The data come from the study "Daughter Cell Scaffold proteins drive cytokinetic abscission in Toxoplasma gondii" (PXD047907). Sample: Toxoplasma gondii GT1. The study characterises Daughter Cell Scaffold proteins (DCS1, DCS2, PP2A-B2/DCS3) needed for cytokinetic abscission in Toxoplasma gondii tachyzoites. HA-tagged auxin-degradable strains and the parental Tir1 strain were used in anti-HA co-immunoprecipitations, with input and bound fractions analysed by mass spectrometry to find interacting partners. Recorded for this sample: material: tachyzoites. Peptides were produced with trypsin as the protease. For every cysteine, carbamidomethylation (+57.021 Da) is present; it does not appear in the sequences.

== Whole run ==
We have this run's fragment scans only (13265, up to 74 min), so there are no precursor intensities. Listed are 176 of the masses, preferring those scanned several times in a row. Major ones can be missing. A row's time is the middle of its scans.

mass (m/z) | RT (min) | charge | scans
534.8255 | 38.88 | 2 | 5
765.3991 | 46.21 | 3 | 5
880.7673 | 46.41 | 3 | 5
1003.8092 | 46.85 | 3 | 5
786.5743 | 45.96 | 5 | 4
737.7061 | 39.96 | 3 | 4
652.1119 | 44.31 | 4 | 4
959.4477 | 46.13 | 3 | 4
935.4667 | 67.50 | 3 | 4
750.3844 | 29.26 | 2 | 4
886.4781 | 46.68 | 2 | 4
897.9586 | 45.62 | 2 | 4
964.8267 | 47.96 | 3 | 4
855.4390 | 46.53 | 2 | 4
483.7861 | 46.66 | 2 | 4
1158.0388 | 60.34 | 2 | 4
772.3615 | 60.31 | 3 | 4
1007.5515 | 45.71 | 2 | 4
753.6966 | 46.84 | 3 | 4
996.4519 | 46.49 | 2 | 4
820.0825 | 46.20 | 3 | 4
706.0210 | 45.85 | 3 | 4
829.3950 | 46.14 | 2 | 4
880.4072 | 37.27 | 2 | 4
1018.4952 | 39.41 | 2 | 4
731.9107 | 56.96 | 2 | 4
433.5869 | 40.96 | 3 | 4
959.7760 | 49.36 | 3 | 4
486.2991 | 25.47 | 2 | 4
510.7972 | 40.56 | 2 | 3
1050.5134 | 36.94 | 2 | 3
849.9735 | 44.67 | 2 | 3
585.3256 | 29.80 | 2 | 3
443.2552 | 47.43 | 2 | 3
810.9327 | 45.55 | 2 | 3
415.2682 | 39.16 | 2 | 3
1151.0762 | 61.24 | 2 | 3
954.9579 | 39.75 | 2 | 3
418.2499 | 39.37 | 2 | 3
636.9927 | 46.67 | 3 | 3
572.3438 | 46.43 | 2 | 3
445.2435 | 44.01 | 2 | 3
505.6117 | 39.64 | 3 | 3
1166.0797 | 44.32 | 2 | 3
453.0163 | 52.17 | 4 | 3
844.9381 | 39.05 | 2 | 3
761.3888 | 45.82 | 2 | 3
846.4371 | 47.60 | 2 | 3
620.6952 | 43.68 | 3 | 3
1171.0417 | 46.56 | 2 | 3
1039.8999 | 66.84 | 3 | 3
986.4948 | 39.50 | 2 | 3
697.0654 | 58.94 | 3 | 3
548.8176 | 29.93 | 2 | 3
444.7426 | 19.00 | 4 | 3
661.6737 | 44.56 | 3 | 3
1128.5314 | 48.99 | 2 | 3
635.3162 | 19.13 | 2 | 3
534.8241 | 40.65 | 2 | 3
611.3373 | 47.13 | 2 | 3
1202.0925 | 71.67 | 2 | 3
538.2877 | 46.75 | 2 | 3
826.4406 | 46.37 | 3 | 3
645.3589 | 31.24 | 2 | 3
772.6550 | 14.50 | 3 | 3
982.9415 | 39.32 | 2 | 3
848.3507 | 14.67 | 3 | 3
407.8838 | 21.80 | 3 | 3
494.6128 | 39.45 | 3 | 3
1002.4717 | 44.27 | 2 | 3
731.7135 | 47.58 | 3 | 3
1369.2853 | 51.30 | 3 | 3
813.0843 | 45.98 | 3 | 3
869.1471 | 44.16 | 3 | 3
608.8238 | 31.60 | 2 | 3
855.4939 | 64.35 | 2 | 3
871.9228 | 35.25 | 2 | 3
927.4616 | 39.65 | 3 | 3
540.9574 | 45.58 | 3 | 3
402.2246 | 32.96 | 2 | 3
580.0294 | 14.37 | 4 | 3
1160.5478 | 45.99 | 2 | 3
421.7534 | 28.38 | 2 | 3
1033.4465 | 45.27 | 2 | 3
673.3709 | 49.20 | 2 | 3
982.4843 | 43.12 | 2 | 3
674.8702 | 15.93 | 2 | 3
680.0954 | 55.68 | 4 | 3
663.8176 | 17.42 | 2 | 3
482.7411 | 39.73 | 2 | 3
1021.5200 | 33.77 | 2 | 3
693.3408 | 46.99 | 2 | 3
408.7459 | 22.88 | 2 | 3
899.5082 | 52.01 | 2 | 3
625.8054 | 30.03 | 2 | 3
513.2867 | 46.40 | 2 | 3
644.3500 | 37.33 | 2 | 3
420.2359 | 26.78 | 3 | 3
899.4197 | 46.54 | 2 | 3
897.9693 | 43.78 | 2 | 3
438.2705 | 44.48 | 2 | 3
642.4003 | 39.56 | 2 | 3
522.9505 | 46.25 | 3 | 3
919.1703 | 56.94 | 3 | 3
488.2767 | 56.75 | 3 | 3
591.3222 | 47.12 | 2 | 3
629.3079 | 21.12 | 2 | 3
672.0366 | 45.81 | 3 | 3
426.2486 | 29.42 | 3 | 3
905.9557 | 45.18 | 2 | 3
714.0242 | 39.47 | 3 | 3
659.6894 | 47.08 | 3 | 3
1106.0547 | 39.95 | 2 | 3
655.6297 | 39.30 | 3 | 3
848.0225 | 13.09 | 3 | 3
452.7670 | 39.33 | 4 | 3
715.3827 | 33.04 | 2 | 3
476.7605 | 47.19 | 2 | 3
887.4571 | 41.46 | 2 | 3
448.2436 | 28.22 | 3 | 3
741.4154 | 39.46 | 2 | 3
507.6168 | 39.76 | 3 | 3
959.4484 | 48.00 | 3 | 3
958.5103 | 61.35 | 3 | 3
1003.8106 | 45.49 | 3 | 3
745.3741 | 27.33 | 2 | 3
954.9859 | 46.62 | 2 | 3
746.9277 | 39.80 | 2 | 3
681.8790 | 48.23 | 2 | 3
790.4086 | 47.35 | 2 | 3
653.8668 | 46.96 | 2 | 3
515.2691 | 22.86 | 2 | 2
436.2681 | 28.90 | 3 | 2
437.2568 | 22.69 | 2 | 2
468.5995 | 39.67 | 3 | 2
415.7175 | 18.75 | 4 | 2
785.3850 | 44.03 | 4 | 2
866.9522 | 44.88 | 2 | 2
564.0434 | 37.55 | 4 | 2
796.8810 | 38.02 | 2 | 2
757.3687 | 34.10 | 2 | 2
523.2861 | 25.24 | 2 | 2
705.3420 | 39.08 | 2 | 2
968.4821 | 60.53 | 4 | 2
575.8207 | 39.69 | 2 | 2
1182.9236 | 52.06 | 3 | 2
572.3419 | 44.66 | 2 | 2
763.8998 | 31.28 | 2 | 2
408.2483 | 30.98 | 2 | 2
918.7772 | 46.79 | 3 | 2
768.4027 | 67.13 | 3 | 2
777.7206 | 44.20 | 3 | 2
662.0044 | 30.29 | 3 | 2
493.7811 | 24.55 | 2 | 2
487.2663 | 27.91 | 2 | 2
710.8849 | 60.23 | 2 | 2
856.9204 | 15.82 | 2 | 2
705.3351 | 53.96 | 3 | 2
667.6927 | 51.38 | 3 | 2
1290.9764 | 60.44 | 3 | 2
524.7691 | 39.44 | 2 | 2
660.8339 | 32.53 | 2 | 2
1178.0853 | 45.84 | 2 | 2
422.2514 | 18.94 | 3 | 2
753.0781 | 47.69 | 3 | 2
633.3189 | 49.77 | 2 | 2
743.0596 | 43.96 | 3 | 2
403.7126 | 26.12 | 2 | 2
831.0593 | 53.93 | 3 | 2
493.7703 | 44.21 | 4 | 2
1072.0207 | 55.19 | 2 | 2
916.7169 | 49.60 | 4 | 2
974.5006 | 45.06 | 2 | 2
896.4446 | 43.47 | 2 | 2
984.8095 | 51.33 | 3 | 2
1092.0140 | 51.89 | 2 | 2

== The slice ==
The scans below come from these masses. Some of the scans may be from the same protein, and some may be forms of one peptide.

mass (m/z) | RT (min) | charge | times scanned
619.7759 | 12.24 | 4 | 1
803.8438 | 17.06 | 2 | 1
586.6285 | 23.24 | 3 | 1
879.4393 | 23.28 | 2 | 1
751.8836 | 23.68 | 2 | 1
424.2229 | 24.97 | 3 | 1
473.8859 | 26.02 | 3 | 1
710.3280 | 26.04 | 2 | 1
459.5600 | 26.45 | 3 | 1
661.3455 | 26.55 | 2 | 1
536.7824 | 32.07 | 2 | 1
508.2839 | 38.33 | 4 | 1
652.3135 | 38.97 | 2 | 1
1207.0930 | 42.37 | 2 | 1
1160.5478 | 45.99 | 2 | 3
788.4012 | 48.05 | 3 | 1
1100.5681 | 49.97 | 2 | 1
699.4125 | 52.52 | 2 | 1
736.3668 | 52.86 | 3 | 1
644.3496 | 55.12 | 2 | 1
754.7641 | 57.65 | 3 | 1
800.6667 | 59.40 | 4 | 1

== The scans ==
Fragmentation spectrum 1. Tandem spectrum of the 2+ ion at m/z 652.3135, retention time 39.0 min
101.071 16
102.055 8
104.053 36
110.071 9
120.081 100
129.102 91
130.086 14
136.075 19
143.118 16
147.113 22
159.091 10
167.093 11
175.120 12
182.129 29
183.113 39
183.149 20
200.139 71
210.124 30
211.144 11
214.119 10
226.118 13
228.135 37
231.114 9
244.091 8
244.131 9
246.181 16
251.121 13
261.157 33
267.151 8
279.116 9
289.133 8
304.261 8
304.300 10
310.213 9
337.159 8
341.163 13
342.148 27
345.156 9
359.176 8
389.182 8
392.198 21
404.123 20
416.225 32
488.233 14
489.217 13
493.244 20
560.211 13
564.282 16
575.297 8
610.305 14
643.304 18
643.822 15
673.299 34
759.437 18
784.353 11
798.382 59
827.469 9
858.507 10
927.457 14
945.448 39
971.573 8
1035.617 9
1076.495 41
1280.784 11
Top hit: QVMFFSATMNK - firm
Annotated peaks: a1 = 101.071, M immonium = 104.053, F immonium = 120.081, y1-H2O = 129.102, y1-NH3 = 130.086, y1 = 147.113, a2 = 200.139, b2-H2O = 210.124, b2 = 228.135, y2-NH3 = 244.131, int. MF-CO = 251.121, y2 = 261.157, int. MF = 279.116, b3-H2O = 341.163, b3-NH3 = 342.148, b3 = 359.176, y3 = 392.198, b4-H2O = 488.233, b4-NH3 = 489.217, y4 = 493.244, y5 = 564.282, parent-H2O++ = 643.304, y7 = 798.382, y8 = 945.448, y9 = 1076.495

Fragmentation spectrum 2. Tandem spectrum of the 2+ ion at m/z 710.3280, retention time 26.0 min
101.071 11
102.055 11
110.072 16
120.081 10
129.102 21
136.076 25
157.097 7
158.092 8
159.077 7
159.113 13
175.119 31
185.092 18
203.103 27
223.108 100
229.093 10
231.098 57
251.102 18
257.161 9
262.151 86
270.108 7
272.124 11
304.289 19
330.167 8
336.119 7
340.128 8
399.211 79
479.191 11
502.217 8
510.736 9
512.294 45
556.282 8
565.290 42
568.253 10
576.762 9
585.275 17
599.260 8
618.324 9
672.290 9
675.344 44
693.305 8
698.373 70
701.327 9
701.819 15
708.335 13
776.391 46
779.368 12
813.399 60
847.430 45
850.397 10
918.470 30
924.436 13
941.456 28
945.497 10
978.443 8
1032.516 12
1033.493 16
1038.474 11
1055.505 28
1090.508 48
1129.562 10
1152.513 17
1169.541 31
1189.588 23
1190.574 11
Top hit: SYNNQDWLHSR - firm
Annotated peaks: Q immonium = 101.071, H immonium = 110.072, Y immonium = 136.076, y1-NH3 = 158.092, y1 = 175.119, a2 = 223.108, int. NN = 229.093, b2 = 251.102, y2 = 262.151, y3 = 399.211, b4 = 479.191, y4 = 512.294, y9-NH3++ = 576.762, y9++ = 585.275, y5 = 698.373, y6 = 813.399, y7-NH3 = 924.436, y7 = 941.456, y8-NH3 = 1038.474, y8 = 1055.505, y9-NH3 = 1152.513, y9 = 1169.541

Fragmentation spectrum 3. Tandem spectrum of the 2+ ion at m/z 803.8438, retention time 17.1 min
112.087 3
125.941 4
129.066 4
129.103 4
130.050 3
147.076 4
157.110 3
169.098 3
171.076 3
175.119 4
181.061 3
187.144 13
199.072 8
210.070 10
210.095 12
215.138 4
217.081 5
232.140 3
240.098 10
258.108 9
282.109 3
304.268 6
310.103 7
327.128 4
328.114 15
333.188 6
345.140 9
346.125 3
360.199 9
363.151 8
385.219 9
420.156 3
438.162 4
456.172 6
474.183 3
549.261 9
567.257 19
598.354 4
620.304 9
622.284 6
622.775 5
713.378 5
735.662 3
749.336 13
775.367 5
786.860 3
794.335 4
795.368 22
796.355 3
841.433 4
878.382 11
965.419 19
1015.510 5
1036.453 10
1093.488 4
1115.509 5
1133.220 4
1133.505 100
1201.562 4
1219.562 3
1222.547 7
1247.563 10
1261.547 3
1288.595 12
Top hit: ESEQPASEEASETGR - firm
Annotated peaks: R-NH3 immonium = 112.087, y1-H2O = 157.110, int. PA = 169.098, y1 = 175.119, b2-H2O = 199.072, b2 = 217.081, y2 = 232.140, int. EQ-H2O = 240.098, int. EQ = 258.108, int. SEQ-H2O = 327.128, b3-H2O = 328.114, y3 = 333.188, int. SEQ = 345.140, b3 = 346.125, b4-H2O = 456.172, b4 = 474.183, y5 = 549.261, y11++ = 567.257, y6 = 620.304, y12-H2O++ = 622.284, y12-NH3++ = 622.775, y7 = 749.336, y8 = 878.382, y9 = 965.419, y10 = 1036.453, y11 = 1133.505

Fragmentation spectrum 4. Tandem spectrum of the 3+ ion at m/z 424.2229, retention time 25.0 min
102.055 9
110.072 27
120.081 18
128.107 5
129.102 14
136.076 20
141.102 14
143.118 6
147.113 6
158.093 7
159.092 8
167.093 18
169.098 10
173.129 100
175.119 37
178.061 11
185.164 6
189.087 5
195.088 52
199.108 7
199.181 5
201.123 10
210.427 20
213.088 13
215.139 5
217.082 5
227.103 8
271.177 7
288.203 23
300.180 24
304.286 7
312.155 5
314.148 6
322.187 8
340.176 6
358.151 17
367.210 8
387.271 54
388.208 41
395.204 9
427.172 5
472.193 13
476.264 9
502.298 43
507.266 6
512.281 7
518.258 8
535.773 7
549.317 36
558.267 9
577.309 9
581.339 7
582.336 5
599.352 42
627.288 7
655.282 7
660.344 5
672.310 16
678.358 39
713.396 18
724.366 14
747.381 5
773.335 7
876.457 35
Top hit: SLGHYNPDVIR - firm
Annotated peaks: H immonium = 110.072, Y immonium = 136.076, y1-NH3 = 158.093, int. GH-CO = 167.093, a2 = 173.129, y1 = 175.119, int. GH = 195.088, b2 = 201.123, int. PD = 213.088, y2-NH3 = 271.177, y2 = 288.203, y5++ = 300.180, int. PDV = 312.155, int. GHY = 358.151, a4 = 367.210, y3 = 387.271, b4 = 395.204, int. GHYN = 472.193, y4 = 502.298, y8++ = 507.266, y9++ = 535.773, b5 = 558.267, y5-H2O = 581.339, y5 = 599.352, b6-NH3 = 655.282, b6 = 672.310, y6 = 713.396, y7 = 876.457

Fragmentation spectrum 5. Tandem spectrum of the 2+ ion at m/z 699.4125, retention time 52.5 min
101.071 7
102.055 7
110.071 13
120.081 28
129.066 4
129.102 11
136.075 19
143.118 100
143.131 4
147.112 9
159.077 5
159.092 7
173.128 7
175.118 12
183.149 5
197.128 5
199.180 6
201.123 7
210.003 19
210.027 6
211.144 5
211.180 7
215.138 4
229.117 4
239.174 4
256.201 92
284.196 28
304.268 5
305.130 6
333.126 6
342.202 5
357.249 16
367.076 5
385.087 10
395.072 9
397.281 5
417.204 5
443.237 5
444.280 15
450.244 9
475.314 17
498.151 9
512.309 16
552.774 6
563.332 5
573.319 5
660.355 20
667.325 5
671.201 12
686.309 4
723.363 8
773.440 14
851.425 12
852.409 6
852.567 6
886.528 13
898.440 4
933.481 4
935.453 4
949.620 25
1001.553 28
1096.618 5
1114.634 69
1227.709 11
Top hit: no peptide assigned

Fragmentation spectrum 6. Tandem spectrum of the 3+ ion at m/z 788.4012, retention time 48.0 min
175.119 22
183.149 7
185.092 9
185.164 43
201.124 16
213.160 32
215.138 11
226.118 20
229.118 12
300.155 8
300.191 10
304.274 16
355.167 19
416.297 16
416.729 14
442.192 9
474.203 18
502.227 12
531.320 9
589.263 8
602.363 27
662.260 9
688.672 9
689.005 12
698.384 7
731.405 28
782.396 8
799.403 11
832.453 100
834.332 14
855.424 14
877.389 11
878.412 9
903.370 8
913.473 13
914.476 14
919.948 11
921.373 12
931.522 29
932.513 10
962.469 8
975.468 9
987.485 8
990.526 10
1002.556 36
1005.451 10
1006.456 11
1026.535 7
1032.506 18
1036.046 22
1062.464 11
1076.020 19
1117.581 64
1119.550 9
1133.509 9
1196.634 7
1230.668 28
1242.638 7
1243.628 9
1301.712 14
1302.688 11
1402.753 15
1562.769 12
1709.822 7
Top hit: VISPQEFCTAIDAVTEADIKR - firm
Annotated peaks: y1 = 175.119, int. SP = 185.092, a2 = 185.164, int. IS = 201.124, b2 = 213.160, int. PQ = 226.118, int. ID = 229.118, int. AID = 300.155, b3 = 300.191, y3 = 416.297, y7++ = 416.729, int. SPQE = 442.192, int. PQEF = 502.227, y4 = 531.320, y5 = 602.363, int. PQEFC = 662.260, y18+++ = 688.672, y18+++ 13C = 689.005, y6 = 731.405, parent-H2O+++ = 782.396, y7 = 832.453, y15++ = 855.424, y16++ = 919.948, y8 = 931.522, y17-NH3++ = 975.468, y9 = 1002.556, y18++ = 1032.506, y19++ = 1076.020, y10 = 1117.581, y11 = 1230.668, y12 = 1301.712, y13 = 1402.753, y14 = 1562.769

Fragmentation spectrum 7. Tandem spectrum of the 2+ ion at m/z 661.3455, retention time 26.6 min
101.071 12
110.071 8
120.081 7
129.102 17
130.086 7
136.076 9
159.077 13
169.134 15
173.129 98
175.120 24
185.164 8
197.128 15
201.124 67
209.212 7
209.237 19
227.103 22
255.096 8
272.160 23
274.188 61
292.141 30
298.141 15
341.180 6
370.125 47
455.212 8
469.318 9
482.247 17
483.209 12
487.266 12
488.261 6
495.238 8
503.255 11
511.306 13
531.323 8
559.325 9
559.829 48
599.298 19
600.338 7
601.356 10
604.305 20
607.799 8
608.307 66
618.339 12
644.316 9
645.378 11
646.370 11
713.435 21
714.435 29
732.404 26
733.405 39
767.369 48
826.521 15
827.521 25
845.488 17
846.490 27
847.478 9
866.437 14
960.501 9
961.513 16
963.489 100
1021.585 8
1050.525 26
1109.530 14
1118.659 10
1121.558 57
Top hit: TVASPVYTGGDVR - firm
Annotated peaks: Y immonium = 136.076, int. AS = 159.077, int. PV-CO = 169.134, a2 = 173.129, y1 = 175.120, int. PV = 197.128, b2 = 201.124, b3 = 272.160, y2 = 274.188, b4-H2O = 341.180, y9++ = 482.247, y5 = 503.255, y6 = 604.305, y7 = 767.369, y8 = 866.437, y9 = 963.489, y10 = 1050.525, y11 = 1121.558

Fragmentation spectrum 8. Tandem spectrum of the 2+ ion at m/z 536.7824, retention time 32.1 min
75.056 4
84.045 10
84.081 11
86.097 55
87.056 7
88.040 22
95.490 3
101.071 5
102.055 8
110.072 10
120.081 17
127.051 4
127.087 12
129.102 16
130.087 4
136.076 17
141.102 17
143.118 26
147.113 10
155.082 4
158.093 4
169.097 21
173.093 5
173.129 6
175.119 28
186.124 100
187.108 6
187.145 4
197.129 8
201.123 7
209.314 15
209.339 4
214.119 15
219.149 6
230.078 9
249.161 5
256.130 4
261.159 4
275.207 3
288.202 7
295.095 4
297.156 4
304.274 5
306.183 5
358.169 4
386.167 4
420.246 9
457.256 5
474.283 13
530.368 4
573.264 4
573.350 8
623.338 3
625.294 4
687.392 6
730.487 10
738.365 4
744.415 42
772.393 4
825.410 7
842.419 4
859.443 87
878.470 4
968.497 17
Top hit: NVDGNVWIR - firm
Annotated peaks: L/I immonium = 86.097, a1 = 87.056, D immonium = 88.040, y1-NH3 = 158.093, y1 = 175.119, a2 = 186.124, b2 = 214.119, y2 = 288.202, b4 = 386.167, y3-NH3 = 457.256, y3 = 474.283, y4 = 573.350, y5 = 687.392, y6 = 744.415, y7-NH3 = 842.419, y7 = 859.443

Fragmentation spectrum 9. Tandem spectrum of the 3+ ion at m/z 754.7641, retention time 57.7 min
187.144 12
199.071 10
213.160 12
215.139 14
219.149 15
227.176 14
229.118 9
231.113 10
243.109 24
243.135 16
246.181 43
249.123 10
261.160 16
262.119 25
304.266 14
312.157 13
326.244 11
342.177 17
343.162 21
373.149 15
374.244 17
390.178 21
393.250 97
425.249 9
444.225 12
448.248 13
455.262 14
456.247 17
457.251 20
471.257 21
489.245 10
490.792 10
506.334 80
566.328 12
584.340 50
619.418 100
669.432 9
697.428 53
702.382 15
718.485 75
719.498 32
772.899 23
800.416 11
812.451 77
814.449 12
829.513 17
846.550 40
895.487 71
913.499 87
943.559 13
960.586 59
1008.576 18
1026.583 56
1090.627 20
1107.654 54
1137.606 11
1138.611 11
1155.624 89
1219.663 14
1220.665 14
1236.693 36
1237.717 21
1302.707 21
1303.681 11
Top hit: KLNDLLDTLEFNQVIIFVK - firm
Annotated peaks: int. TL-CO = 187.144, int. VI = 213.160, int. TL = 215.139, int. LL = 227.176, int. DL = 229.118, int. NQ = 243.109, int. LE = 243.135, y2 = 246.181, int. IF = 261.160, int. FN = 262.119, int. VII = 326.244, int. NQV = 342.177, int. LND = 343.162, int. IIF = 374.244, int. FNQ = 390.178, y3 = 393.250, b8-H2O++ = 448.248, int. NQVI = 455.262, int. LNDL = 456.247, b8++ = 457.251, b4 = 471.257, int. FNQV = 489.245, y4 = 506.334, b5-H2O = 566.328, b5 = 584.340, y5 = 619.418, a6 = 669.432, b6 = 697.428, y6 = 718.485, b13++ = 772.899, b7 = 812.451, y7-NH3 = 829.513, y7 = 846.550, b8-H2O = 895.487, b8 = 913.499, y8-NH3 = 943.559, y8 = 960.586, b9-H2O = 1008.576, b9 = 1026.583, y9-NH3 = 1090.627, y9 = 1107.654, b10-H2O = 1137.606, b10-H2O 13C = 1138.611, b10 = 1155.624, y10-NH3 = 1219.663, y10-NH3 13C = 1220.665, y10 = 1236.693

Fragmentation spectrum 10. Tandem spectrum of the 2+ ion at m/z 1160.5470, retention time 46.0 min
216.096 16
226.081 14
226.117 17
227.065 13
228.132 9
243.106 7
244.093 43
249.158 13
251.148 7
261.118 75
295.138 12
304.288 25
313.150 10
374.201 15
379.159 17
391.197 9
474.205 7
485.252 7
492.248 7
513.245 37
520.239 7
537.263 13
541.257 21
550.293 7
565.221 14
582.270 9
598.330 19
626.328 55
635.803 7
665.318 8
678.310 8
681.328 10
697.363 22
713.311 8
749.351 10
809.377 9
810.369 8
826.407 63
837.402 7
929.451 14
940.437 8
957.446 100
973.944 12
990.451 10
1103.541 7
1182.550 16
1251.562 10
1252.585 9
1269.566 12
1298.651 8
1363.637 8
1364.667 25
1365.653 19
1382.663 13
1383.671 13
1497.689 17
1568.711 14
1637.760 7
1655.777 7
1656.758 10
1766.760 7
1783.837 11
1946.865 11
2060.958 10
Top hit: FEVHIAEMPQSIDASQYINQ - firm
Annotated peaks: int. QS = 216.096, int. PQ = 226.117, int. IN = 228.132, y2-H2O = 243.106, y2-NH3 = 244.093, int. HI = 251.148, y2 = 261.118, int. PQS-H2O = 295.138, int. PQS = 313.150, y3 = 374.201, int. SQY = 379.159, int. YIN = 391.197, b4 = 513.245, y4-NH3 = 520.239, y4 = 537.263, int. PQSID = 541.257, a5 = 598.330, b5 = 626.328, y5 = 665.318, b6 = 697.363, b13++ = 749.351, b7 = 826.407, a8 = 929.451, b8 = 957.446, b17++ = 973.944, b10 = 1182.550, b11-H2O = 1251.562, b11-NH3 = 1252.585, b11 = 1269.566, y12 = 1363.637, b12-H2O = 1364.667, b12-NH3 = 1365.653, b12 = 1382.663, b12 13C = 1383.671, b13 = 1497.689, b14 = 1568.711, b15-H2O = 1637.760, b15 = 1655.777, b16-NH3 = 1766.760, b16 = 1783.837, b17 = 1946.865

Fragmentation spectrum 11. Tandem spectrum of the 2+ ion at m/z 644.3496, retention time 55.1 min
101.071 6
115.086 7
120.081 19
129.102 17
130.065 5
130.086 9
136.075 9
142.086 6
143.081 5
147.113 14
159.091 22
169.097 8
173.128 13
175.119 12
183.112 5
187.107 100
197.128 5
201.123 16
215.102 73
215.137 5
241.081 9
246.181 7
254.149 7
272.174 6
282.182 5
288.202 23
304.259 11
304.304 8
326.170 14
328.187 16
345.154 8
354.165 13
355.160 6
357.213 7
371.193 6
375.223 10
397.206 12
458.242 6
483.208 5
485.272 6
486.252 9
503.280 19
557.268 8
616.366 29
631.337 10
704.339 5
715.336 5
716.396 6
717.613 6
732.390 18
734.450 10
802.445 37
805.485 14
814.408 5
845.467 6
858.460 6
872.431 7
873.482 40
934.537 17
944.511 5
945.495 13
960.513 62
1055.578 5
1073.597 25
Top hit: DVLSAWLQEVK - firm
Annotated peaks: Q immonium = 101.071, y1-H2O = 129.102, y1-NH3 = 130.086, y1 = 147.113, W immonium = 159.091, int. LS-CO = 173.128, int. LS-H2O = 183.112, a2 = 187.107, int. LS = 201.123, b2 = 215.102, y2 = 246.181, b3 = 328.187, int. SAW = 345.154, y3-H2O = 357.213, int. LQE = 371.193, y3 = 375.223, b4-H2O = 397.206, int. LSAW = 458.242, y4-H2O = 485.272, b5 = 486.252, y4 = 503.280, int. WLQE = 557.268, y5 = 616.366, y6 = 802.445, y7 = 873.482, y8 = 960.513, y9-H2O = 1055.578, y9 = 1073.597

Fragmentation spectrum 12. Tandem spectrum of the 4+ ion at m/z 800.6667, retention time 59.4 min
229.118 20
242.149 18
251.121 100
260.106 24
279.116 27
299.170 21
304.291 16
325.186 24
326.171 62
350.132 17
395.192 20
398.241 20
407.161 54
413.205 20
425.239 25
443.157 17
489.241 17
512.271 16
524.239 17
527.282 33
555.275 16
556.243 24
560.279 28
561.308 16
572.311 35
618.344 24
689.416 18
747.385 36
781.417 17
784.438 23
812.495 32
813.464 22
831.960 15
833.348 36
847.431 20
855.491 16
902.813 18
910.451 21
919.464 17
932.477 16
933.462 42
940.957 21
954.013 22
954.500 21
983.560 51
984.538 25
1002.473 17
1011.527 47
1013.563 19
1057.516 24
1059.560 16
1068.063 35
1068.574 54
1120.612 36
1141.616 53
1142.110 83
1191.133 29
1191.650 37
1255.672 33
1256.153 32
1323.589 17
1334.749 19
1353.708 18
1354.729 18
Top hit: FMQSPVEVFIDDESKLTLHGLLQYYVK - firm
Annotated peaks: a2 = 251.121, b2 = 279.116, int. PVE = 326.171, int. SPVE = 413.205, int. PVEV = 425.239, y4-NH3 = 555.275, y4 = 572.311, y6 = 813.464, y23+++ = 902.813, b16++ = 933.462, y16++ = 954.013, y8 = 983.560, y17++ = 1011.527, y18-NH3++ = 1059.560, y18++ = 1068.063, y9 = 1120.612, y19++ = 1141.616, y19++ 13C = 1142.110, y20++ = 1191.133, y21++ = 1255.672, y11 = 1334.749, y23++ = 1353.708

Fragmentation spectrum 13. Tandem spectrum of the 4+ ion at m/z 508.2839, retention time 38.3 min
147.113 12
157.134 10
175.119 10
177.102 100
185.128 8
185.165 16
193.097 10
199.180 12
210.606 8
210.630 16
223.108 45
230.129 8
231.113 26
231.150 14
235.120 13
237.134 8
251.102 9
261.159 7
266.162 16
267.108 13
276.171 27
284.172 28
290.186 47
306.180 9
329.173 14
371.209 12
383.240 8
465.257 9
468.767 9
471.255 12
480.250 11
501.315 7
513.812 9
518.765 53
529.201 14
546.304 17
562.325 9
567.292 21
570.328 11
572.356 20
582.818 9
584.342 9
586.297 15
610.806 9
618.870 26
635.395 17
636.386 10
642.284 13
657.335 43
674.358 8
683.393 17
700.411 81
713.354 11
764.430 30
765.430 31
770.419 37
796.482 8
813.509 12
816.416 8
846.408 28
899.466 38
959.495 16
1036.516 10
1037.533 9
Top hit: QFLLNDKLVLGDQYVHK - good
Annotated peaks: y1 = 147.113, y2-H2O = 266.162, y2 = 284.172, y5-NH3++ = 329.173, b3-H2O = 371.209, y3 = 383.240, y8++ = 480.250, y4 = 546.304, b10-NH3++ = 584.342, y5-NH3 = 657.335, y5 = 674.358, y7 = 846.408, y8 = 959.495

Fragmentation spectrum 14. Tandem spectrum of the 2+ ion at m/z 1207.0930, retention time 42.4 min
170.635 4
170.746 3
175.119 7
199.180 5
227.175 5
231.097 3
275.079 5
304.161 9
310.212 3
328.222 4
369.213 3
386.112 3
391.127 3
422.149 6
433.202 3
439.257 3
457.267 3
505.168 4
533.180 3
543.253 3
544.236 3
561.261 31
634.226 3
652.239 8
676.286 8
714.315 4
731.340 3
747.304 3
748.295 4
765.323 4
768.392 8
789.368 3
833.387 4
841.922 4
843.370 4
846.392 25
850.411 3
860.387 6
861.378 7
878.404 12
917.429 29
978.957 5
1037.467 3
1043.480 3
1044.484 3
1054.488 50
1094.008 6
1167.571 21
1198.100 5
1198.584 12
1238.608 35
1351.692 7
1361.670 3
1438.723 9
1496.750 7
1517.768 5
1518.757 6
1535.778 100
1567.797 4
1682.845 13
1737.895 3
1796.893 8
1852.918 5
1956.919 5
Top hit: LLTECNFPSIAIHAGLDQEER - firm
Annotated peaks: y1 = 175.119, a2 = 199.180, b2 = 227.175, int. TE = 231.097, int. CN = 275.079, y2 = 304.161, b3-H2O = 310.212, b3 = 328.222, int. PSIA = 369.213, int. TEC = 391.127, int. CNF = 422.149, y3 = 433.202, b4-H2O = 439.257, b4 = 457.267, int. TECN = 505.168, y4-H2O = 543.253, y4-NH3 = 544.236, y4 = 561.261, y5 = 676.286, b6-NH3 = 714.315, b6 = 731.340, y14++ = 768.392, y6 = 789.368, y15++ = 841.922, y7 = 846.392, a7 = 850.411, b7-H2O = 860.387, b7-NH3 = 861.378, b7 = 878.404, y8 = 917.429, y17++ = 978.957, y9-NH3 = 1037.467, y18++ = 1043.480, b9-H2O = 1044.484, y9 = 1054.488, y19++ = 1094.008, y10 = 1167.571, parent-NH3++ = 1198.584, y11 = 1238.608, y12 = 1351.692, y13 = 1438.723, b13 = 1496.750, y14-H2O = 1517.768, y14-NH3 = 1518.757, y14 = 1535.778, b14 = 1567.797, y15 = 1682.845, b16 = 1737.895, y16 = 1796.893, b17 = 1852.918, y17 = 1956.919

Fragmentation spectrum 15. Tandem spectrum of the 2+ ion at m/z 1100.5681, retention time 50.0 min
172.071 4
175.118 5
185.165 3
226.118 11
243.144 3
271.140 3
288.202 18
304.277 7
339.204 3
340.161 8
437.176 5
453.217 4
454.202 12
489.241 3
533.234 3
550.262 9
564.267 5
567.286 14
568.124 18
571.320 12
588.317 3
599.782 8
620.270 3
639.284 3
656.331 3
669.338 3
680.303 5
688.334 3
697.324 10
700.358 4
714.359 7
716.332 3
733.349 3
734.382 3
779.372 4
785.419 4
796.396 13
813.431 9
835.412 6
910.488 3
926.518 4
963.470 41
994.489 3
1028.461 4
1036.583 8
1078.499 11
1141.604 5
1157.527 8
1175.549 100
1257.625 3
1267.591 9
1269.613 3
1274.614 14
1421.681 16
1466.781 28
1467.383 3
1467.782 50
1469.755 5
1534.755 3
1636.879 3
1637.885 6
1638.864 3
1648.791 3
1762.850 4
Top hit: GNVYEGIPLDQSILEPADLR picked at isotope +1 - tentative; else GNVYEGIPLDQ[+0.9840]SILEPADLR - speculative
Deamidation and a 13C precursor both add about 1 Da.
Annotated peaks (first sequence): b2 = 172.071, y1 = 175.118, a3 = 243.144, b3 = 271.140, y2 = 288.202, y5 = 571.320, b6 = 620.270, y6 = 700.358, b7-NH3 = 716.332, b7 = 733.349, y7 = 813.431, y8 = 926.518, y10 = 1141.604, y13 = 1466.781, y13 13C = 1467.782, y15 = 1636.879, y15 13C = 1637.885

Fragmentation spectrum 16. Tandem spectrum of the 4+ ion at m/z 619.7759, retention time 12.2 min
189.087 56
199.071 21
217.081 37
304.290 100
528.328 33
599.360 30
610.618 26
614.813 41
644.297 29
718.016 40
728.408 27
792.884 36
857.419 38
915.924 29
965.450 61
Top hit: DTNSETDENNQDKGAEEAQRPK - good
Annotated peaks: a2 = 189.087, b2-H2O = 199.071, b2 = 217.081, y4 = 528.328, y5 = 599.360, y11++ = 614.813, y6 = 728.408, y14++ = 792.884, y15++ = 857.419, y17++ = 965.450

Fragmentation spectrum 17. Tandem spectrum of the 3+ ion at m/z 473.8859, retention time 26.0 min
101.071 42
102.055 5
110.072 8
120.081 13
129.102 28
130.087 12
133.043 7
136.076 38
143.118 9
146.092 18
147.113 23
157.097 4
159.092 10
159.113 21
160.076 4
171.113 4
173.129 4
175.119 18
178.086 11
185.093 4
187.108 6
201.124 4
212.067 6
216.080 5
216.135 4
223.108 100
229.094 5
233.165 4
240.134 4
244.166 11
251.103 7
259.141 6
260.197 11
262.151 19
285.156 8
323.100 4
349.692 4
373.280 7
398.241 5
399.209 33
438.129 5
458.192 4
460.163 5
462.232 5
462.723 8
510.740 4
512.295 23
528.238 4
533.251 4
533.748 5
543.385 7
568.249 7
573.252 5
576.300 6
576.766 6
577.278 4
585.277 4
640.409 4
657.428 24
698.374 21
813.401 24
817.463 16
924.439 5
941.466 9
Same neutral mass as scan 2, at another charge and at about the same time. The peaks in common include scan 2's y1, y2, y3, y4, y5, y6, y7 and y9++.
Top hit: SYNNQDWLHSR - firm
Annotated peaks: Q immonium = 101.071, H immonium = 110.072, Y immonium = 136.076, W immonium = 159.092, y1 = 175.119, a2 = 223.108, int. NN = 229.094, b2 = 251.103, y2 = 262.151, y5++ = 349.692, y3 = 399.209, y7-H2O++ = 462.232, y7-NH3++ = 462.723, y4 = 512.295, y9-NH3++ = 576.766, y9++ = 585.277, y5 = 698.374, y6 = 813.401, y7-NH3 = 924.439, y7 = 941.466

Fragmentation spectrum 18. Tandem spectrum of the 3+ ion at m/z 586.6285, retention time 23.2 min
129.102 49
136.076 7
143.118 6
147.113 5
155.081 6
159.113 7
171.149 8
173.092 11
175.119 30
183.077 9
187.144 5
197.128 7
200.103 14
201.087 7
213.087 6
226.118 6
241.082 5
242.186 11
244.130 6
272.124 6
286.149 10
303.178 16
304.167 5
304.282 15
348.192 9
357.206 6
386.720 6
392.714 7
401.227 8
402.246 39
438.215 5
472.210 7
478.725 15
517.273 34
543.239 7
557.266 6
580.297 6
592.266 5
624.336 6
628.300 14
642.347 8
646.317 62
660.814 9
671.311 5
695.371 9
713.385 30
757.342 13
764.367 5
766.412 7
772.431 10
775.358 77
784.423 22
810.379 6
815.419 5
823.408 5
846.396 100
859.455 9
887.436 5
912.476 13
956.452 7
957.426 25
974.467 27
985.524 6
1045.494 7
Top hit: LKDPSTAAQAEEDVQR - firm
Annotated peaks: int. TA-H2O = 155.081, int. TA = 173.092, y1 = 175.119, int. AE-H2O = 183.077, int. AQ = 200.103, int. AE = 201.087, int. DP = 213.087, b2 = 242.186, int. KD = 244.130, y2-NH3 = 286.149, y2 = 303.178, b7-H2O++ = 348.192, b8++ = 392.714, y3 = 402.246, y8-H2O++ = 478.725, y4 = 517.273, b6-H2O = 624.336, y5-H2O = 628.300, b6 = 642.347, y5 = 646.317, b7-H2O = 695.371, b7 = 713.385, y6-H2O = 757.342, b8-H2O = 766.412, y6 = 775.358, b8 = 784.423, y7 = 846.396, b9 = 912.476, y8-H2O = 956.452, y8-NH3 = 957.426, y9 = 1045.494

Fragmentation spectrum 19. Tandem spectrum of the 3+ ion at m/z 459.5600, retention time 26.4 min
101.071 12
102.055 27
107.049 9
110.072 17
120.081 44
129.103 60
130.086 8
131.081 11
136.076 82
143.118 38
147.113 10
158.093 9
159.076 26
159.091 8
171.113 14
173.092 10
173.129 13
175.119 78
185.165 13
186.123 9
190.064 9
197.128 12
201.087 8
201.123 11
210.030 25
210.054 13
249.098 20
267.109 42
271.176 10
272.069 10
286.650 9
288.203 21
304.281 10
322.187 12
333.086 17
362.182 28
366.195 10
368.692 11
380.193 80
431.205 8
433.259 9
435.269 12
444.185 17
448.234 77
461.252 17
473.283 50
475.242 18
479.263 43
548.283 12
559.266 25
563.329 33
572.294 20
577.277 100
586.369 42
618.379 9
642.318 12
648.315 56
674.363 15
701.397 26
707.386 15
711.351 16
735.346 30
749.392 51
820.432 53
Top hit: EHLVYSAECLR - firm
Annotated peaks: a1 = 102.055, H immonium = 110.072, int. SA-CO = 131.081, Y immonium = 136.076, y1-NH3 = 158.093, int. SA = 159.076, int. AE-CO = 173.092, y1 = 175.119, int. AE = 201.087, b2-H2O = 249.098, b2 = 267.109, y2-NH3 = 271.176, y2 = 288.203, b3-H2O = 362.182, b3 = 380.193, y3-NH3 = 431.205, y3 = 448.234, b4-H2O = 461.252, b4 = 479.263, y4-H2O = 559.266, y4 = 577.277, y5 = 648.315, b6-H2O = 711.351, y6 = 735.346

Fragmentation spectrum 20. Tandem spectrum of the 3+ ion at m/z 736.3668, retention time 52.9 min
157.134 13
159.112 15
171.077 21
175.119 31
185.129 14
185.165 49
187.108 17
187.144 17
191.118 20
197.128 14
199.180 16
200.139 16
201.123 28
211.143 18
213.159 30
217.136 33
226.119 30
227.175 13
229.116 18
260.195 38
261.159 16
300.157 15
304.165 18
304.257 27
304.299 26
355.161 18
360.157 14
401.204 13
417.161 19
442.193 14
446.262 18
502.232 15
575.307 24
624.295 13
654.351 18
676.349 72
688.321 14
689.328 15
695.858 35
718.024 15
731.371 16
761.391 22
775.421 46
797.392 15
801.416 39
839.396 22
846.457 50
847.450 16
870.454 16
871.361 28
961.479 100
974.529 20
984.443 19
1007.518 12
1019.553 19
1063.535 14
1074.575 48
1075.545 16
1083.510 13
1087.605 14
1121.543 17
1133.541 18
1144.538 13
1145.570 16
Against scan 6, the neutral mass is about 156.10 Da lighter. Shared peaks include that scan's b2. Shifted by that mass: scan 6's y3 to 260.195 (y2 here), y5 to 446.262 (y4 here), y6 to 575.307 (y5 here), y7 to 676.349 (y6 here), y8 to 775.421 (y7 here).
Top hit: VISPQEFCTAIDAVTEADIK - firm
Annotated peaks: a2 = 185.165, b2 = 213.159, y2 = 260.195, int. AID = 300.157, int. PQE = 355.161, int. TAID = 401.204, int. TEAD = 417.161, int. SPQE = 442.193, y4 = 446.262, int. PQEF = 502.232, y5 = 575.307, b6 = 654.351, y6 = 676.349, y7 = 775.421, b7 = 801.416, y8 = 846.457, y9 = 961.479, y10 = 1074.575, b10 = 1133.541

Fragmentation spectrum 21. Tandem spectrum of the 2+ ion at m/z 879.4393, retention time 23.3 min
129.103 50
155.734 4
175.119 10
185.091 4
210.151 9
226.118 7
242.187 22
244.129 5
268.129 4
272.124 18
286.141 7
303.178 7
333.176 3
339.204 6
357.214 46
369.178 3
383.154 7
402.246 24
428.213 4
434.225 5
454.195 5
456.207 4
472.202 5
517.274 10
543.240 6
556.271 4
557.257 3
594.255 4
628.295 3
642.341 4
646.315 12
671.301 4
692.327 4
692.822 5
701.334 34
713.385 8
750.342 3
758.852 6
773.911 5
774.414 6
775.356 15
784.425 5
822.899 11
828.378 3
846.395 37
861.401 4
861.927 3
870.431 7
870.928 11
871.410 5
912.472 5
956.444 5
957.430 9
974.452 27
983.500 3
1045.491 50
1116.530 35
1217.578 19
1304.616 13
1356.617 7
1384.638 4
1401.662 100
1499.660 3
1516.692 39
The same neutral mass as scan 18, in a different charge state and at about the same time. Shared peaks include scan 18's y1, y2, y3, y4, y5, y6, y7 and y9.
Top hit: LKDPSTAAQAEEDVQR - firm
Annotated peaks: y1 = 175.119, int. PS = 185.091, b2 = 242.187, int. KD = 244.129, int. PST-H2O = 268.129, int. PST = 286.141, y2 = 303.178, b3-H2O = 339.204, b3 = 357.214, y3 = 402.246, int. KDPS = 428.213, int. EDVQ = 472.202, y4 = 517.274, int. PSTAAQ = 556.271, b6 = 642.341, y5 = 646.315, y13-H2O++ = 692.327, y13-NH3++ = 692.822, y13++ = 701.334, b7 = 713.385, y14-NH3++ = 750.342, y14++ = 758.852, y6 = 775.356, b8 = 784.425, y15++ = 822.899, y7-H2O = 828.378, y7 = 846.395, parent-H2O++ = 870.431, parent-NH3++ = 870.928, b9 = 912.472, y8-H2O = 956.444, y8-NH3 = 957.430, y8 = 974.452, y9 = 1045.491, y10 = 1116.530, y11 = 1217.578, y12 = 1304.616, b13 = 1356.617, y13-NH3 = 1384.638, y13 = 1401.662, y14-NH3 = 1499.660, y14 = 1516.692

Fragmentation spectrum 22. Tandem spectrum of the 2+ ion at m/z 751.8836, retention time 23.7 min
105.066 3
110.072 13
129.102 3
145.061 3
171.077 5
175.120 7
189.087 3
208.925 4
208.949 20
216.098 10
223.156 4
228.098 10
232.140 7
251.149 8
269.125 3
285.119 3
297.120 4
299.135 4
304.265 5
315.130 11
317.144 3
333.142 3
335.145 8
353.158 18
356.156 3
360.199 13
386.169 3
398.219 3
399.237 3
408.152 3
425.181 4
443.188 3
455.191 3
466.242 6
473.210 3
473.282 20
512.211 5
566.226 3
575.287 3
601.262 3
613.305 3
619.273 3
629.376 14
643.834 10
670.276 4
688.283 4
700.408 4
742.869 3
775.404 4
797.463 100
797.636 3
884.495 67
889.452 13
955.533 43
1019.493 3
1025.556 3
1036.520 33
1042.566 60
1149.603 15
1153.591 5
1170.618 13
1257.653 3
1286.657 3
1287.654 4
Top hit: GSTSQSASPAGVIQGR - firm
Annotated peaks: b2 = 145.061, int. ST-H2O = 171.077, y1 = 175.120, int. ST = 189.087, int. SQ = 216.098, b3-H2O = 228.098, y2 = 232.140, int. TSQ-H2O = 299.135, b4-H2O = 315.130, int. TSQ = 317.144, b4 = 333.142, y3 = 360.199, y8++ = 399.237, b5-H2O = 443.188, y4 = 473.282, b7-H2O = 601.262, b7 = 619.273, y6 = 629.376, b8-H2O = 688.283, y7 = 700.408, parent-H2O++ = 742.869, y8 = 797.463, y9 = 884.495, y10 = 955.533, y11 = 1042.566, y12-NH3 = 1153.591, y12 = 1170.618, y13 = 1257.653

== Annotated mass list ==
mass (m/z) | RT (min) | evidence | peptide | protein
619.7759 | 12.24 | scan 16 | DTNSETDENNQDKGAEEAQRPK | Uncharacterized protein (S7V4L0)
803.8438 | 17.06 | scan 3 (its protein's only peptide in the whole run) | ESEQPASEEASETGR | Uncharacterized protein (S7UPU5) (rests on one peptide)
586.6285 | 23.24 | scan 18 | LKDPSTAAQAEEDVQR | Lysine decarboxylase family protein (S7W5X6)
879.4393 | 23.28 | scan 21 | LKDPSTAAQAEEDVQR | Lysine decarboxylase family protein (S7W5X6)
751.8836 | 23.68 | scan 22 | GSTSQSASPAGVIQGR | Lysine decarboxylase family protein (S7W5X6)
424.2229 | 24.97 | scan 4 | SLGHYNPDVIR | Putative peptidase M16, alpha subunit (A0A125YN38)
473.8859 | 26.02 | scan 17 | SYNNQDWLHSR | Lysine decarboxylase family protein (S7W5X6)
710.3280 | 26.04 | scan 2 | SYNNQDWLHSR | Lysine decarboxylase family protein (S7W5X6)
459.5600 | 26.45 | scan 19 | EHLVYSAECLR | Putative peptidase M16, alpha subunit (A0A125YN38)
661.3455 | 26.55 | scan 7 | TVASPVYTGGDVR | Putative peptidase M16, alpha subunit (A0A125YN38)
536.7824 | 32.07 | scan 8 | NVDGNVWIR | Splicing factor, CC1 family protein (S7W8F0)
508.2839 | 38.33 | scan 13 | QFLLNDKLVLGDQYVHK | Lysine decarboxylase family protein (S7W5X6)
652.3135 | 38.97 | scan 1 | QVMFFSATMNK | RNA helicase (A0A125YNR1)
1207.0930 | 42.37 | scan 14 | LLTECNFPSIAIHAGLDQEER | RNA helicase (A0A125YNR1)
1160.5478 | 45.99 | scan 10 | FEVHIAEMPQSIDASQYINQ | RNA helicase (A0A125YNR1)
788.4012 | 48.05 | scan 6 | VISPQEFCTAIDAVTEADIKR | Putative peptidase M16, alpha subunit (A0A125YN38)
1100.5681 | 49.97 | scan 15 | GNVYEGIPLDQSILEPADLR picked at isotope +1 (uncertain) | Putative peptidase M16, alpha subunit (A0A125YN38), if the peptide is right
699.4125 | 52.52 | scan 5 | no label | -
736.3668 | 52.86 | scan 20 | VISPQEFCTAIDAVTEADIK | Putative peptidase M16, alpha subunit (A0A125YN38)
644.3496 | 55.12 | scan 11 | DVLSAWLQEVK | Uncharacterized protein (S7V4L0)
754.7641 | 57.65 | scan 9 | KLNDLLDTLEFNQVIIFVK | RNA helicase (A0A125YNR1)
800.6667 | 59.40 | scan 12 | FMQSPVEVFIDDESKLTLHGLLQYYVK | RNA helicase (A0A125YNR1)

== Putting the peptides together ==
- Scans 1, 9, 10, 12 and 14: 5 peptides of RNA helicase (TGGT1_216860, A0A125YNR1). These scans cover residues 231-241, 250-276, 285-303, 314-334 and 415-434 of its 434 residues.
- Scans 2, 13, 17, 18, 21 and 22: 4 peptides of Lysine decarboxylase family protein (TGGT1_236570, S7W5X6). These scans cover residues 56-66, 118-133, 347-363 and 374-389 of its 397 residues.
- Scans 4, 6, 7, 19 and 20: 5 peptides of Putative peptidase M16, alpha subunit (TGGT1_202680, A0A125YN38). These scans cover residues 210-220, 290-300, 344-356 and 505-525 of its 563 residues. Scan 15 may belong here too.
- Scans 11 and 16: 2 peptides of Uncharacterized protein (TGGT1_268790, S7V4L0). These scans cover residues 75-85 and 198-219 of its 252 residues.